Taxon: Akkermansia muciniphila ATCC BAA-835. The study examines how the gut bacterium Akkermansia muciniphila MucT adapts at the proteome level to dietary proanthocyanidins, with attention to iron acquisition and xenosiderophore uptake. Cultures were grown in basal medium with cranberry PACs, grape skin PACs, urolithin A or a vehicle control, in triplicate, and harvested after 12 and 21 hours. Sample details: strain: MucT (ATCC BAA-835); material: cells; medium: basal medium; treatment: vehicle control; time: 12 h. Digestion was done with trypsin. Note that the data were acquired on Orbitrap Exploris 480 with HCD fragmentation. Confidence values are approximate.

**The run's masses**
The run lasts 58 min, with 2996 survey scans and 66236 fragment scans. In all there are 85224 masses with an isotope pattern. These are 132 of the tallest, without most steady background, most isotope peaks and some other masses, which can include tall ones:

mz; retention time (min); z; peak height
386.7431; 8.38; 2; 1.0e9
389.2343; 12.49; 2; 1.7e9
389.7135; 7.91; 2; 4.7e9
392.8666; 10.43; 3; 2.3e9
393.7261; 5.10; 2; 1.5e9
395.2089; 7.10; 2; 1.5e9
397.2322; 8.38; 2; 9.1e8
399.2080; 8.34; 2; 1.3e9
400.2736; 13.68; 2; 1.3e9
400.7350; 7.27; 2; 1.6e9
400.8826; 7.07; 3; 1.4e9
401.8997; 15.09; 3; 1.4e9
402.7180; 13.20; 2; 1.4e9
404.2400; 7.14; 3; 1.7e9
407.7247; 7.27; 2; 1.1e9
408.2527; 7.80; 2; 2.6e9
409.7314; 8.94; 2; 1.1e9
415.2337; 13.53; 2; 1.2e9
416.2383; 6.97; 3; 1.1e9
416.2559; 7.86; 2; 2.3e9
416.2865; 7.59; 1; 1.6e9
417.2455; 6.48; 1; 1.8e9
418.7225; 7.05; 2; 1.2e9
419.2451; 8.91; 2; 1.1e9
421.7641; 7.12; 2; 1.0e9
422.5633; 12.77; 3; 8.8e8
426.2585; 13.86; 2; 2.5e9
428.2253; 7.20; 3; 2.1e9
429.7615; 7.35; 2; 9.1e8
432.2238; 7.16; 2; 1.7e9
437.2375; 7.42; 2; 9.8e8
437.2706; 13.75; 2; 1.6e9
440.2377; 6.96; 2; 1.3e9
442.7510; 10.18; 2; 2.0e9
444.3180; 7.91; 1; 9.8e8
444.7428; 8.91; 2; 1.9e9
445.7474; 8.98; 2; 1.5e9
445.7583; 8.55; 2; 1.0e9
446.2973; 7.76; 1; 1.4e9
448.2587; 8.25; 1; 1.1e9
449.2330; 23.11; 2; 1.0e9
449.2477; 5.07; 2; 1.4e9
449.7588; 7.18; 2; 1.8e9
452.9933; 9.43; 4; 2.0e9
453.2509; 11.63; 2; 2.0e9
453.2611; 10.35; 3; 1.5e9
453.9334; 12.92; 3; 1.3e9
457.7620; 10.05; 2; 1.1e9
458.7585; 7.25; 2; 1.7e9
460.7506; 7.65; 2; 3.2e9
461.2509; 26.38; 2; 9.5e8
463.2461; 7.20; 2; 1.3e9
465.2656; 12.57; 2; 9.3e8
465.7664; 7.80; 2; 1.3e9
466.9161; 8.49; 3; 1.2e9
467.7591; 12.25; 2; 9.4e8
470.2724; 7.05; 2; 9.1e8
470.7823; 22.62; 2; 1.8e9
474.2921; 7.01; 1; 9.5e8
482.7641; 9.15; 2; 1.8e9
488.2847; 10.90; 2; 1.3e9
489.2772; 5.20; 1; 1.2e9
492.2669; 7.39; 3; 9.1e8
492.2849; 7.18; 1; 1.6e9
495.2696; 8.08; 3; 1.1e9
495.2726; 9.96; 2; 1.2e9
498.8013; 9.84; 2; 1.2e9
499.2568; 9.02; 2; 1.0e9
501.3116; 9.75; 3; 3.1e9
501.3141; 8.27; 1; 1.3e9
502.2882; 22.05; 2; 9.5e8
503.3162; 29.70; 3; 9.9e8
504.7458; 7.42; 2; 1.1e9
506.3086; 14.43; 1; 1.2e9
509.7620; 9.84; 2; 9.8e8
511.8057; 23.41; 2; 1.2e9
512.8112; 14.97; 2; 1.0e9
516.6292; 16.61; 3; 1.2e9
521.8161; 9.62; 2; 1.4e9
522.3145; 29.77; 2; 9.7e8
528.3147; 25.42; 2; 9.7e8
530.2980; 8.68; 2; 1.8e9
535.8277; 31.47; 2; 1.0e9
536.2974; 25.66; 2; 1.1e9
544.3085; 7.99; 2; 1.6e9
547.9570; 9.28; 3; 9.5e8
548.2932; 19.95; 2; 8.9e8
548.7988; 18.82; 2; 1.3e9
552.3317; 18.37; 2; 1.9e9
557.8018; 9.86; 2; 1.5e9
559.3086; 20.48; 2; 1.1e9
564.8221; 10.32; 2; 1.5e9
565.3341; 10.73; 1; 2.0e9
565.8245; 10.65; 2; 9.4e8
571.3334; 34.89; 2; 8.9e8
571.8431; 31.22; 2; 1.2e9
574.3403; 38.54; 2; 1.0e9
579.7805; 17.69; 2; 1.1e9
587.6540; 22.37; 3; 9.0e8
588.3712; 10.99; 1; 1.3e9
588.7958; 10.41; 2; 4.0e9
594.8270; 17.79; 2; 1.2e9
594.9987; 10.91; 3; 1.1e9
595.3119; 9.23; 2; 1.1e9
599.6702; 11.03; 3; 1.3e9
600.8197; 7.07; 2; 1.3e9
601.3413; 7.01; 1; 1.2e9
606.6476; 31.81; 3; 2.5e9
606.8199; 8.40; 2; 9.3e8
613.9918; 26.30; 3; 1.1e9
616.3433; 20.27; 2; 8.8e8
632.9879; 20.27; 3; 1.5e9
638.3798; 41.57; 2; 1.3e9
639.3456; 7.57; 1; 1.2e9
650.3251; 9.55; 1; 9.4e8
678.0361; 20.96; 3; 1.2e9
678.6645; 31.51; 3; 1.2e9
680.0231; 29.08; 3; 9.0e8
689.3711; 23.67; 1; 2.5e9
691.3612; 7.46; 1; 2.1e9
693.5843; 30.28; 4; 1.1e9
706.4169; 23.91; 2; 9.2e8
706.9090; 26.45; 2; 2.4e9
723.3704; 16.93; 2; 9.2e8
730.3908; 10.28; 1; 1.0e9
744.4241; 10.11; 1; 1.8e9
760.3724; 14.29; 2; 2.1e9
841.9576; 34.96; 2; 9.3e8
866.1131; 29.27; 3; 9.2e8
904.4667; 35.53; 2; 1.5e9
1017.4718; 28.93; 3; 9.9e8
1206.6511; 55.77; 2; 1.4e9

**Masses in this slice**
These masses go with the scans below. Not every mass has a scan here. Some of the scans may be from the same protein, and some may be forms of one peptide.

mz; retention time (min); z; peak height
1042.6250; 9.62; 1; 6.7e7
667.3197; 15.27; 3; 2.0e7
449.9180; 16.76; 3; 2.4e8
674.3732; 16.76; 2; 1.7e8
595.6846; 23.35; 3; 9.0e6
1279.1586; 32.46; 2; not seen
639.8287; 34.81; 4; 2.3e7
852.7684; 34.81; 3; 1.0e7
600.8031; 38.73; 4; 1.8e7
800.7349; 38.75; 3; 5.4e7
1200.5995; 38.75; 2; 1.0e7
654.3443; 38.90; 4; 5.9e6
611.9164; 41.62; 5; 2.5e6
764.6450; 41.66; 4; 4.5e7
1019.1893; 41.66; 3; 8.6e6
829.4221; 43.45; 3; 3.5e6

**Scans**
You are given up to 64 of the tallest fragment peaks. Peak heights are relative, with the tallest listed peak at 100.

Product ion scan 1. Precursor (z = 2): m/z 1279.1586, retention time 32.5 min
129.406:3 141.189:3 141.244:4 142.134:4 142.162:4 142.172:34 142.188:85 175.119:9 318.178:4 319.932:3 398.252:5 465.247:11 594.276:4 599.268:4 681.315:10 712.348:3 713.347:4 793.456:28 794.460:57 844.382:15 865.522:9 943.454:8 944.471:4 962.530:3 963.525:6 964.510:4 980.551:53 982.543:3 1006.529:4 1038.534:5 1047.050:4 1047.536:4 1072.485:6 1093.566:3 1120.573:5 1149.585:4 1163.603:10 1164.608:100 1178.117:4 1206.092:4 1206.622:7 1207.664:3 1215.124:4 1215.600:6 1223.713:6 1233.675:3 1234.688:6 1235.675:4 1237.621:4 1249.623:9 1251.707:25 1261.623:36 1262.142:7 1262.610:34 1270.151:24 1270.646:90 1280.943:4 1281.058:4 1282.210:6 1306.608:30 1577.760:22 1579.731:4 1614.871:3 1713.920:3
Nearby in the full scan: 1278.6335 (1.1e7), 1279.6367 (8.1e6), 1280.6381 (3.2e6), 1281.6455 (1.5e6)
Peak assignments: nothing assigned
Match: unknown

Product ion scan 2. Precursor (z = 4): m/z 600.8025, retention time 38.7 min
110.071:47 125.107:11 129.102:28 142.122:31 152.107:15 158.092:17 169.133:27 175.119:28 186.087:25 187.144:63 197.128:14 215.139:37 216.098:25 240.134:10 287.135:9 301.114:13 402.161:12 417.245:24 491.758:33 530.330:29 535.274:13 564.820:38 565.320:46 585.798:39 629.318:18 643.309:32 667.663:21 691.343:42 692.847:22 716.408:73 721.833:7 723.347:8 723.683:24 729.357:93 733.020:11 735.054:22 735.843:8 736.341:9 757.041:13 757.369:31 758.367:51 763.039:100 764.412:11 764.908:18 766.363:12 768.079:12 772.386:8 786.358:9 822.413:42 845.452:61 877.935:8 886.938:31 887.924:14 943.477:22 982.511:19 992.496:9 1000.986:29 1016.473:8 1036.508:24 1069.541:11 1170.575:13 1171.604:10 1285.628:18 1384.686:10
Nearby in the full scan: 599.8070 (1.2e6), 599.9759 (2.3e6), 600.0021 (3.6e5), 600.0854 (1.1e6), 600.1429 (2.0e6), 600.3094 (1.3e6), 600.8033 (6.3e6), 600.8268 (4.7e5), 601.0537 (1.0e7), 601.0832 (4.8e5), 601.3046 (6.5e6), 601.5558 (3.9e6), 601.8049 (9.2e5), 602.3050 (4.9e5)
Peak assignments: 175.12 = y1; 417.25 = y3; 530.33 = y4; 716.41 = y5; 845.45 = y6; 982.51 = y7; 491.76 = y7^2; 1069.54 = y8; 535.27 = y8^2; 585.80 = y9^2; 1285.63 = y10; 643.31 = y10^2; 1384.69 = y11; 692.85 = y11^2; 758.37 = y12^2; 822.41 = y13^2; 886.94 = y14^2; 943.48 = y15^2; 629.32 = y15^3; 1000.99 = y16^2; 667.66 = y16^3; 1036.51 = y17^2; 691.34 = y17^3; 729.36 = y18^3; 763.04 = y19^3; 215.14 = b2; 757.37 = b7; 158.09 = y1-NH3; 287.14 = y2-NH3; 877.94 = y14-H2O^2; 197.13 = b2-H2O; 187.14 = a2; 186.09 = int NA; 216.10 = int TN; 301.11 = int NAD; 402.16 = int TNAD; 110.07 = imm(H)
Match: LTNADLEKMVDTSHEWIIER (0.99)

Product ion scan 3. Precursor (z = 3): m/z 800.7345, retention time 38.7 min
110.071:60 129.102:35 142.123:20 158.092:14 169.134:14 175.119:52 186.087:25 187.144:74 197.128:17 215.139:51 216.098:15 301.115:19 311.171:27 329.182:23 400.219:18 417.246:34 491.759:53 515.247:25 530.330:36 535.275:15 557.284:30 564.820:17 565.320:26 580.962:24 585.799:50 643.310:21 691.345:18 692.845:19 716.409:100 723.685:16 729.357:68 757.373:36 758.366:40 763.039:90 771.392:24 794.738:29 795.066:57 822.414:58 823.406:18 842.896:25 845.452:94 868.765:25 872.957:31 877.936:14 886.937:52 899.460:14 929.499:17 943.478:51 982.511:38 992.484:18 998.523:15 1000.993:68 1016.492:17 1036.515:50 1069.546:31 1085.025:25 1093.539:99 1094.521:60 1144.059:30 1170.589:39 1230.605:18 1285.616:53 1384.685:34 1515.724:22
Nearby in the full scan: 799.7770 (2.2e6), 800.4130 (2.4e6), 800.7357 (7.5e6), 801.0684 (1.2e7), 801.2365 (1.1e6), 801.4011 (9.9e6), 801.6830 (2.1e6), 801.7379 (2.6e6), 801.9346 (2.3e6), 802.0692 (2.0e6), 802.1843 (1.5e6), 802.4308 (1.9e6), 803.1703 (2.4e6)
The same neutral mass as scan 2, at another charge and at about the same time. Shared peaks include scan 2's y13^2, y14^2, y15^2, y16^2, y17^2, y17^3, y18^3 and y19^3.
Peak assignments: 175.12 = y1; 417.25 = y3; 530.33 = y4; 716.41 = y5; 845.45 = y6; 982.51 = y7; 491.76 = y7^2; 1069.55 = y8; 535.28 = y8^2; 1170.59 = y9; 585.80 = y9^2; 1285.62 = y10; 643.31 = y10^2; 1384.69 = y11; 692.85 = y11^2; 1515.72 = y12; 758.37 = y12^2; 822.41 = y13^2; 886.94 = y14^2; 943.48 = y15^2; 1000.99 = y16^2; 1036.52 = y17^2; 691.35 = y17^3; 1093.54 = y18^2; 729.36 = y18^3; 1144.06 = y19^2; 763.04 = y19^3; 215.14 = b2; 329.18 = b3; 400.22 = b4; 515.25 = b5; 757.37 = b7; 1230.61 = b11; 842.90 = b15^2; 992.48 = b17^2; 158.09 = y1-NH3; 877.94 = y14-H2O^2; 1085.03 = y18-NH3^2; 197.13 = b2-H2O; 311.17 = b3-H2O; 187.14 = a2; 794.74 = parent-H2O^3; 795.07 = parent-NH3^3; 186.09 = int NA; 216.10 = int TN; 301.12 = int NAD; 110.07 = imm(H)
Match: LTNADLEKMVDTSHEWIIER (0.99)

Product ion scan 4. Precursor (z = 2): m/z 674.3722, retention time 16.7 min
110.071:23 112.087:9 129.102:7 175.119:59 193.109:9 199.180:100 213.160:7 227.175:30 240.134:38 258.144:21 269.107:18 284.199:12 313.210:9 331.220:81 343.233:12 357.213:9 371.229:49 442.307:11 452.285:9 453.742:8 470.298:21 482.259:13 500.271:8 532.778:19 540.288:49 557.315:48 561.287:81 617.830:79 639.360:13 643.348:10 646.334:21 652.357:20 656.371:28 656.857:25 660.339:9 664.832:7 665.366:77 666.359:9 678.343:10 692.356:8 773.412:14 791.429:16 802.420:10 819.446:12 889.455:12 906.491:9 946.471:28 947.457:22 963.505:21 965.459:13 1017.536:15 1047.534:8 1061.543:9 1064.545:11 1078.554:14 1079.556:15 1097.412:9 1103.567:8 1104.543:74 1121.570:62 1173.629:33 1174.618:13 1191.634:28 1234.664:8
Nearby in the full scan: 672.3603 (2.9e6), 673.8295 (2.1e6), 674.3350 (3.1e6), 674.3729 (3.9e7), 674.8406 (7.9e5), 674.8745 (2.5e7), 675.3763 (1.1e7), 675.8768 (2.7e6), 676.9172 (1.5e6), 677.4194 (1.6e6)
Peak assignments: 175.12 = y1; 331.22 = y2; 557.32 = y4; 819.45 = y6; 906.49 = y7; 453.74 = y7^2; 963.51 = y8; 482.26 = y8^2; 1064.55 = y9; 532.78 = y9^2; 1121.57 = y10; 561.29 = y10^2; 1234.66 = y11; 617.83 = y11^2; 227.18 = b2; 284.20 = b3; 692.36 = b7; 791.43 = b8; 1017.54 = b10; 1173.63 = b11; 313.21 = y2-H2O; 540.29 = y4-NH3; 639.36 = y5-NH3; 802.42 = y6-NH3; 889.46 = y7-NH3; 946.47 = y8-NH3; 1047.53 = y9-NH3; 1103.57 = y10-H2O; 1104.54 = y10-NH3; 773.41 = b8-H2O; 199.18 = a2; 665.37 = parent-H2O^2; 112.09 = imm(R-NH3)
Match: IIGTGSYVPERR (0.99)

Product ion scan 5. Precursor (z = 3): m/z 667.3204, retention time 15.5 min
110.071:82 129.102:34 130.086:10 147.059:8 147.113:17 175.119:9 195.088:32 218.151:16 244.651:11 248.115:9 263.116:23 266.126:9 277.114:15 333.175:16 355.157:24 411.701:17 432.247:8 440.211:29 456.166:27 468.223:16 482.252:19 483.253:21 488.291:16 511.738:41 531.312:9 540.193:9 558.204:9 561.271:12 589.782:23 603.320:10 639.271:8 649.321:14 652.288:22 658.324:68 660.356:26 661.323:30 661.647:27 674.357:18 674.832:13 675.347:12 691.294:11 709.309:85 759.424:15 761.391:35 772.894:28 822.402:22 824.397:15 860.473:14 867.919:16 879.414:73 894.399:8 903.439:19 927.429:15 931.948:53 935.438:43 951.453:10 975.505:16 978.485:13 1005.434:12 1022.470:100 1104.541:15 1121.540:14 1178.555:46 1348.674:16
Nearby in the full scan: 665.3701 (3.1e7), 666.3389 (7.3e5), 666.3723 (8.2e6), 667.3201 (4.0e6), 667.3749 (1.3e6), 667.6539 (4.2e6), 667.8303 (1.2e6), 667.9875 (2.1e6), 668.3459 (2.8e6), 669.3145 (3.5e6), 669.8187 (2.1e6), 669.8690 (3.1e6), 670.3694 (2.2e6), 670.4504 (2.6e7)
Peak assignments: 175.12 = y1; 1121.54 = y10; 561.27 = y10^2; 931.95 = y16^2; 879.41 = b7; 440.21 = b7^2; 661.32 = parent-H2O^3; 661.65 = parent-NH3^3; 110.07 = imm(H)
Match: HEEELLQGSMDQSLIDR (0.40)

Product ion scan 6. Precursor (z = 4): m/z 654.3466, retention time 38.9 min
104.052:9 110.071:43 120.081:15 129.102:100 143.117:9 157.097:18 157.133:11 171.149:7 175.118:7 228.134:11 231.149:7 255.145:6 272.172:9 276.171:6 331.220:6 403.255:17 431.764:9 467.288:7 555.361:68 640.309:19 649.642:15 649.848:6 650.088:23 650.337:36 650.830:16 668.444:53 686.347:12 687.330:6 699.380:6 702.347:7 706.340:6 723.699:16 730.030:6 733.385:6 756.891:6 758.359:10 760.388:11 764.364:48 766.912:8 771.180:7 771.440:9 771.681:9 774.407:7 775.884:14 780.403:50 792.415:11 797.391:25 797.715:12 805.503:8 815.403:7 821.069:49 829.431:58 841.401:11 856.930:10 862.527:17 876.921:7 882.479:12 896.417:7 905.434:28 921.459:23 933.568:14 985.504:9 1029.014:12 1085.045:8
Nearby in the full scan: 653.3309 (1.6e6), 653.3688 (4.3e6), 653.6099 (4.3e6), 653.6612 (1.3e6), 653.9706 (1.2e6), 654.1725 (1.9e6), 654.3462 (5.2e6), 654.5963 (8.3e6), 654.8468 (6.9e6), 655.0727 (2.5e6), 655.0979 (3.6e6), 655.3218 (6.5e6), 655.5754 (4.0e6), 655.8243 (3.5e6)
Peak assignments: 175.12 = y1; 272.17 = y2; 555.36 = y5; 668.44 = y6; 805.50 = y7; 403.26 = y7^2; 862.53 = y8; 431.76 = y8^2; 933.57 = y9; 467.29 = y9^2; 649.85 = y12^2; 1085.05 = y20^2; 723.70 = y20^3; 780.40 = y22^3; 829.43 = y23^3; 276.17 = b2; 760.39 = b7; 702.35 = b13^2; 775.88 = b14^2; 841.40 = b15^2; 876.92 = b16^2; 905.43 = b17^2; 649.64 = b18^3; 687.33 = b19^3; 706.34 = b20^3; 255.15 = y2-NH3; 896.42 = b17-H2O^2; 650.09 = parent-NH3^4; 228.13 = int GIG; 104.05 = imm(M); 110.07 = imm(H); 120.08 = imm(F); 650.34 = parent-NH3^4 isotope
Match: KFGIGEQEREAASFMAGHLGLIPR (0.99)

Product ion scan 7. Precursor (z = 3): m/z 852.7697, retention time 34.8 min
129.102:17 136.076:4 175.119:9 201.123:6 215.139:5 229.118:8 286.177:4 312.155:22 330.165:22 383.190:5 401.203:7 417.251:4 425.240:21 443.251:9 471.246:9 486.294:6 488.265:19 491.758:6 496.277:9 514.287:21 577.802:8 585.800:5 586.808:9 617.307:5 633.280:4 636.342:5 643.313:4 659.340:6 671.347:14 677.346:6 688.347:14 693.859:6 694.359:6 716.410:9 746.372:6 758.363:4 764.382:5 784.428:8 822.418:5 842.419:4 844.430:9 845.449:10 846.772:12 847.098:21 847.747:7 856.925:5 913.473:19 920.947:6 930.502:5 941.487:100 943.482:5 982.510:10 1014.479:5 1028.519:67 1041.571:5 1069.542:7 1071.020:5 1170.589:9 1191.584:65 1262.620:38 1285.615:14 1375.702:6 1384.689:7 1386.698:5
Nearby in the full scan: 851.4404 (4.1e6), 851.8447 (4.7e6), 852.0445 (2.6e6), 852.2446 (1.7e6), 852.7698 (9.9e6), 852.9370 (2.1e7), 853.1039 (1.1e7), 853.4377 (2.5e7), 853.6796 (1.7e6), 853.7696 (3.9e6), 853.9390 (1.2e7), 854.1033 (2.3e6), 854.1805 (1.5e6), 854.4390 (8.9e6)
Relative to scan 3, this peptide measures about 156.11 Da heavier. Recurring here: that scan's y9, y9^2, y10, y10^2, y11, y12^2, y13^2 and y15^2. Shifted by that mass, divided by the ion's charge: that scan's b5 to 671.35 (b6 here), b7 to 913.47 (b8 here), b11 to 1386.70 (b12 here), b15^2 to 920.95 (b16^2 here).
Peak assignments: 175.12 = y1; 417.25 = y3; 716.41 = y5; 845.45 = y6; 982.51 = y7; 491.76 = y7^2; 1069.54 = y8; 1170.59 = y9; 585.80 = y9^2; 1285.62 = y10; 643.31 = y10^2; 1384.69 = y11; 758.36 = y12^2; 822.42 = y13^2; 943.48 = y15^2; 671.35 = b6; 784.43 = b7; 913.47 = b8; 1041.57 = b9; 586.81 = b10^2; 636.34 = b11^2; 1386.70 = b12; 693.86 = b12^2; 920.95 = b16^2; 1191.58 = b20^2; 577.80 = b10-H2O^2; 846.77 = parent-H2O^3; 847.10 = parent-NH3^3; 694.36 = b12^2 isotope
Match: RLTNADLEKMVDTSHEWIIER (0.99)

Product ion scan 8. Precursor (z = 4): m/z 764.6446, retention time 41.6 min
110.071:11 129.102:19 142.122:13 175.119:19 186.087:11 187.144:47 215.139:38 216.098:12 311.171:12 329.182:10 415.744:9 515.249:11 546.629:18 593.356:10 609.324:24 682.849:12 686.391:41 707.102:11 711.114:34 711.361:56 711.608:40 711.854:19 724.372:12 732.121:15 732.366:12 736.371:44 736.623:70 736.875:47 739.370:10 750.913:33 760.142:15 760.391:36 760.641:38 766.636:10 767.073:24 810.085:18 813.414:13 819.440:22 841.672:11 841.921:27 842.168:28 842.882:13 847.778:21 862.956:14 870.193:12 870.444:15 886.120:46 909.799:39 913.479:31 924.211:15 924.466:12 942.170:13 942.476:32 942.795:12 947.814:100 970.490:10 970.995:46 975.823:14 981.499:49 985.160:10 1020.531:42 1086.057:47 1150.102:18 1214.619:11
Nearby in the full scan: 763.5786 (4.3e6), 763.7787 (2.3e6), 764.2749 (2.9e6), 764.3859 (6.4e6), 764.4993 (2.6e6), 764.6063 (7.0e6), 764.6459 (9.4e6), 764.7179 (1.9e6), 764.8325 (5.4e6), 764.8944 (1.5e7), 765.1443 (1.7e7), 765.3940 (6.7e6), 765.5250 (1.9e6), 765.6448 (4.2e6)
Compared with scan 3, this peptide measures about 655.37 Da heavier. Shared peaks include scan 3's b2, b3, b5 and y1. Shifted by that mass, divided by the ion's charge: scan 3's y7^2 to 819.44 (y13^2 here), y8^2 to 862.96 (y14^2 here), y9^2 to 913.48 (y15^2 here), y10^2 to 971.00 (y16^2 here), y11^2 to 1020.53 (y17^2 here).
Peak assignments: 175.12 = y1; 415.74 = y7^2; 593.36 = y10^2; 686.39 = y11^2; 750.91 = y12^2; 819.44 = y13^2; 546.63 = y13^3; 862.96 = y14^2; 913.48 = y15^2; 609.32 = y15^3; 971.00 = y16^2; 1020.53 = y17^2; 1086.06 = y18^2; 724.37 = y18^3; 1150.10 = y19^2; 767.07 = y19^3; 1214.62 = y20^2; 810.09 = y20^3; 847.78 = y21^3; 886.12 = y22^3; 909.80 = y23^3; 947.81 = y24^3; 711.11 = y24^4; 981.50 = y25^3; 736.37 = y25^4; 215.14 = b2; 329.18 = b3; 515.25 = b5; 311.17 = b3-H2O; 739.37 = b7-H2O; 187.14 = a2; 760.14 = parent-H2O^4; 760.39 = parent-NH3^4; 186.09 = int NA; 216.10 = int TN; 110.07 = imm(H); 711.36 = y24^4 isotope; 711.61 = y24^4 2nd isotope; 711.85 = y24^4 3rd isotope; 736.62 = y25^4 isotope; 736.88 = y25^4 2nd isotope; 760.64 = parent-NH3^4 isotope
Match: LTNADLEKMVDTSHEWIIERTGIVER (0.99)

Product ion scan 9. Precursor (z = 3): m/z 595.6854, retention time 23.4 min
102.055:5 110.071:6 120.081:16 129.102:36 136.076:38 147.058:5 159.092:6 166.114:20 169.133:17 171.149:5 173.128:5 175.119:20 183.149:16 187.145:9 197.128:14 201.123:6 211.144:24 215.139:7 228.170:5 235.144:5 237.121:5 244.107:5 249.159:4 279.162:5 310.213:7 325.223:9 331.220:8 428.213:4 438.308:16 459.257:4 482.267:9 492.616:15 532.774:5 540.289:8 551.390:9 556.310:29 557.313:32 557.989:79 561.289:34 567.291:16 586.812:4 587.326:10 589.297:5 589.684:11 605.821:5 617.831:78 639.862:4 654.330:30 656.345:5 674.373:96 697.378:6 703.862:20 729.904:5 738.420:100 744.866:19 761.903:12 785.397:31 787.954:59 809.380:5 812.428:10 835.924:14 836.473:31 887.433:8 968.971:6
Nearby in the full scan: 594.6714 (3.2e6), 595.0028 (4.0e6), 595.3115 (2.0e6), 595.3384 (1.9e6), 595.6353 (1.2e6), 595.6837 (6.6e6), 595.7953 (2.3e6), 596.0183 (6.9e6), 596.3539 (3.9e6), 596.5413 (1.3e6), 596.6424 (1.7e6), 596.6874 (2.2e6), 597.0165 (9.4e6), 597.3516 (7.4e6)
Compared with scan 4, this peptide measures about 437.30 Da heavier. Shared peaks include that scan's y1, y2, y4, y9^2, y10^2 and y11^2.
Peak assignments: 175.12 = y1; 331.22 = y2; 166.11 = y2^2; 557.31 = y4; 279.16 = y4^2; 532.77 = y9^2; 561.29 = y10^2; 617.83 = y11^2; 674.37 = y12^2; 738.42 = y13^2; 492.62 = y13^3; 787.95 = y14^2; 836.47 = y15^2; 557.99 = y15^3; 211.14 = b2; 310.21 = b3; 438.31 = b4; 551.39 = b5; 540.29 = y4-NH3; 729.90 = y13-NH3^2; 183.15 = a2; 589.68 = parent-H2O^3; 169.13 = int PV-CO; 197.13 = int PV; 228.17 = int VK; 325.22 = int PVK; 102.06 = imm(E); 136.08 = imm(Y)
Match: LPVKIIGTGSYVPERR (0.99)

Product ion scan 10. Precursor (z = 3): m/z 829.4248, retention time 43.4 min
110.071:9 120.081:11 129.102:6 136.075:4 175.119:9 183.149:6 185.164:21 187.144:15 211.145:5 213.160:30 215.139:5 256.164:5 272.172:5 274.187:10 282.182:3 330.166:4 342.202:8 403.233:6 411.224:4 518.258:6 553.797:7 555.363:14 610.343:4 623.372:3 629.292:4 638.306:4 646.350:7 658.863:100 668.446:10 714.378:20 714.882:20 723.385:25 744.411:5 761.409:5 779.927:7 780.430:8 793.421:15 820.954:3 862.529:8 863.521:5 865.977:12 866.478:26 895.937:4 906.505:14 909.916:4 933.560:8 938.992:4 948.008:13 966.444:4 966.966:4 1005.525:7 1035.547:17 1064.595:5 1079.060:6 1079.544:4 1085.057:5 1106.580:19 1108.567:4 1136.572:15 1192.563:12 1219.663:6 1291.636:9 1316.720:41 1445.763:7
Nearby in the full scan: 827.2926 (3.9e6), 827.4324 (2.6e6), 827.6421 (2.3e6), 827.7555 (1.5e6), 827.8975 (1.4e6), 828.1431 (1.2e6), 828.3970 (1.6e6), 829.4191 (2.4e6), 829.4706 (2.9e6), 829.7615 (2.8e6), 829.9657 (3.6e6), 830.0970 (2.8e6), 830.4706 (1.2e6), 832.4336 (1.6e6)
Relative to scan 6, this peptide measures about 128.10 Da lighter. The peaks in common include scan 6's y1, y2, y5, y6, y8, y9 and y20^2. Shifted by that mass, divided by the ion's charge: that scan's b13^2 to 638.31 (b12^2 here).
Peak assignments: 175.12 = y1; 272.17 = y2; 555.36 = y5; 668.45 = y6; 862.53 = y8; 933.56 = y9; 1064.60 = y10; 1085.06 = y20^2; 638.31 = b12^2; 909.92 = b17^2; 966.44 = b18^2; 629.29 = b12-H2O^2; 110.07 = imm(H); 120.08 = imm(F)
Match: FGIGEQEREAASFMAGHLGLIPR (0.90)
Looks chimeric with: VLEPLAELFKDEVR [z=2] - 213.16 = b2; 274.19 = y2; 342.20 = b3; 403.23 = y3; 518.26 = y4; 646.35 = y5; 793.42 = y6; 906.51 = y7; 1035.55 = y8; 1106.58 = y9; 1219.66 = y10; 1316.72 = y11; 1445.76 = y12

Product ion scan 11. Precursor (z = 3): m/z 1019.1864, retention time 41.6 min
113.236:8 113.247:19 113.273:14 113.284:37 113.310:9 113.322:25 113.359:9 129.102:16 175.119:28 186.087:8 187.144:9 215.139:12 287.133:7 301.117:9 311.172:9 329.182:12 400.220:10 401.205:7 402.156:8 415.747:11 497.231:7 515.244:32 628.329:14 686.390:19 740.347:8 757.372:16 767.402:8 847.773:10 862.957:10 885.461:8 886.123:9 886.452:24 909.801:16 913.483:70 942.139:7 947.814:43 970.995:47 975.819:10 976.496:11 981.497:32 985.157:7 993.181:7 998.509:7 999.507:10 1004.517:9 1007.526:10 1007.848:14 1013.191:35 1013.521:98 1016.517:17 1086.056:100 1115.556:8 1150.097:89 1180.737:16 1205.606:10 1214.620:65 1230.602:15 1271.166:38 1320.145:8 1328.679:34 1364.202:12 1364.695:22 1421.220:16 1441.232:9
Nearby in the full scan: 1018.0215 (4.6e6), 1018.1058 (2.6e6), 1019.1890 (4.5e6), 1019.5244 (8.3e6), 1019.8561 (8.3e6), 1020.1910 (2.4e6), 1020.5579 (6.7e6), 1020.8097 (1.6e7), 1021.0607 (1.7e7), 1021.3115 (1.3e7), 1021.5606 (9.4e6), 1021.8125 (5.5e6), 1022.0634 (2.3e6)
Same neutral mass as scan 8, in a different charge state and at about the same time. Recurring here: that scan's y15^2, y16^2, y18^2, y19^2, y20^2, y23^3, y24^3 and y25^3.
Peak assignments: 175.12 = y1; 415.75 = y7^2; 686.39 = y11^2; 862.96 = y14^2; 913.48 = y15^2; 971.00 = y16^2; 1086.06 = y18^2; 1150.10 = y19^2; 1214.62 = y20^2; 1271.17 = y21^2; 1328.68 = y22^2; 1364.20 = y23^2; 909.80 = y23^3; 1421.22 = y24^2; 947.81 = y24^3; 981.50 = y25^3; 215.14 = b2; 329.18 = b3; 400.22 = b4; 515.24 = b5; 628.33 = b6; 757.37 = b7; 885.46 = b8; 1016.52 = b9; 1230.60 = b11; 1441.23 = b25^2; 287.13 = y2-NH3; 1205.61 = y20-H2O^2; 311.17 = b3-H2O; 497.23 = b5-H2O; 740.35 = b7-NH3; 998.51 = b9-H2O; 187.14 = a2; 1013.19 = parent-H2O^3; 1013.52 = parent-NH3^3; 186.09 = int NA; 301.12 = int NAD; 1364.70 = y23^2 isotope
Match: LTNADLEKMVDTSHEWIIERTGIVER (0.99)

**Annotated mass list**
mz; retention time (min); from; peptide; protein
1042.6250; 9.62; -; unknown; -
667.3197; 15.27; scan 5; HEEELLQGSMDQSLIDR (only a guess); a variant or close relative of Deoxyguanosinetriphosphate triphosphohydrolase (A0AAP8NJE4), if the peptide is right
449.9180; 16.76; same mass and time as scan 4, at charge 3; IIGTGSYVPERR; fabH
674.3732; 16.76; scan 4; IIGTGSYVPERR; fabH
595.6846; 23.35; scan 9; LPVKIIGTGSYVPERR; fabH
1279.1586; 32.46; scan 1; unknown; -
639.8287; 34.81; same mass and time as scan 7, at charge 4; RLTNADLEKMVDTSHEWIIER; fabH
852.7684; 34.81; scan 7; RLTNADLEKMVDTSHEWIIER; fabH
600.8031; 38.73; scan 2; LTNADLEKMVDTSHEWIIER; fabH
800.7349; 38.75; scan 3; LTNADLEKMVDTSHEWIIER; fabH
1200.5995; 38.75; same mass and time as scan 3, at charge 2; LTNADLEKMVDTSHEWIIER; fabH
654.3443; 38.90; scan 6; KFGIGEQEREAASFMAGHLGLIPR; Deoxyguanosinetriphosphate triphosphohydrolase (A0AAP8NJE4)
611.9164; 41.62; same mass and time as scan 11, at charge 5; LTNADLEKMVDTSHEWIIERTGIVER; fabH
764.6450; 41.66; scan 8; LTNADLEKMVDTSHEWIIERTGIVER; fabH
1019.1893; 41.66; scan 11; LTNADLEKMVDTSHEWIIERTGIVER; fabH
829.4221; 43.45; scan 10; FGIGEQEREAASFMAGHLGLIPR; Deoxyguanosinetriphosphate triphosphohydrolase (A0AAP8NJE4)

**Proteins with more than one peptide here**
- Scans 2, 3, 4, 7, 8, 9 and 11: 5 peptides of Beta-ketoacyl-[acyl-carrier-protein] synthase III (fabH, B2UPJ0). These scans cover residues 12-53 of its 339 residues.
- Scans 6 and 10: 2 peptides of Deoxyguanosinetriphosphate triphosphohydrolase (CXU09_11230, A0AAP8NJE4). These scans cover residues 203-226 of its 442 residues. Scan 5 may belong here too.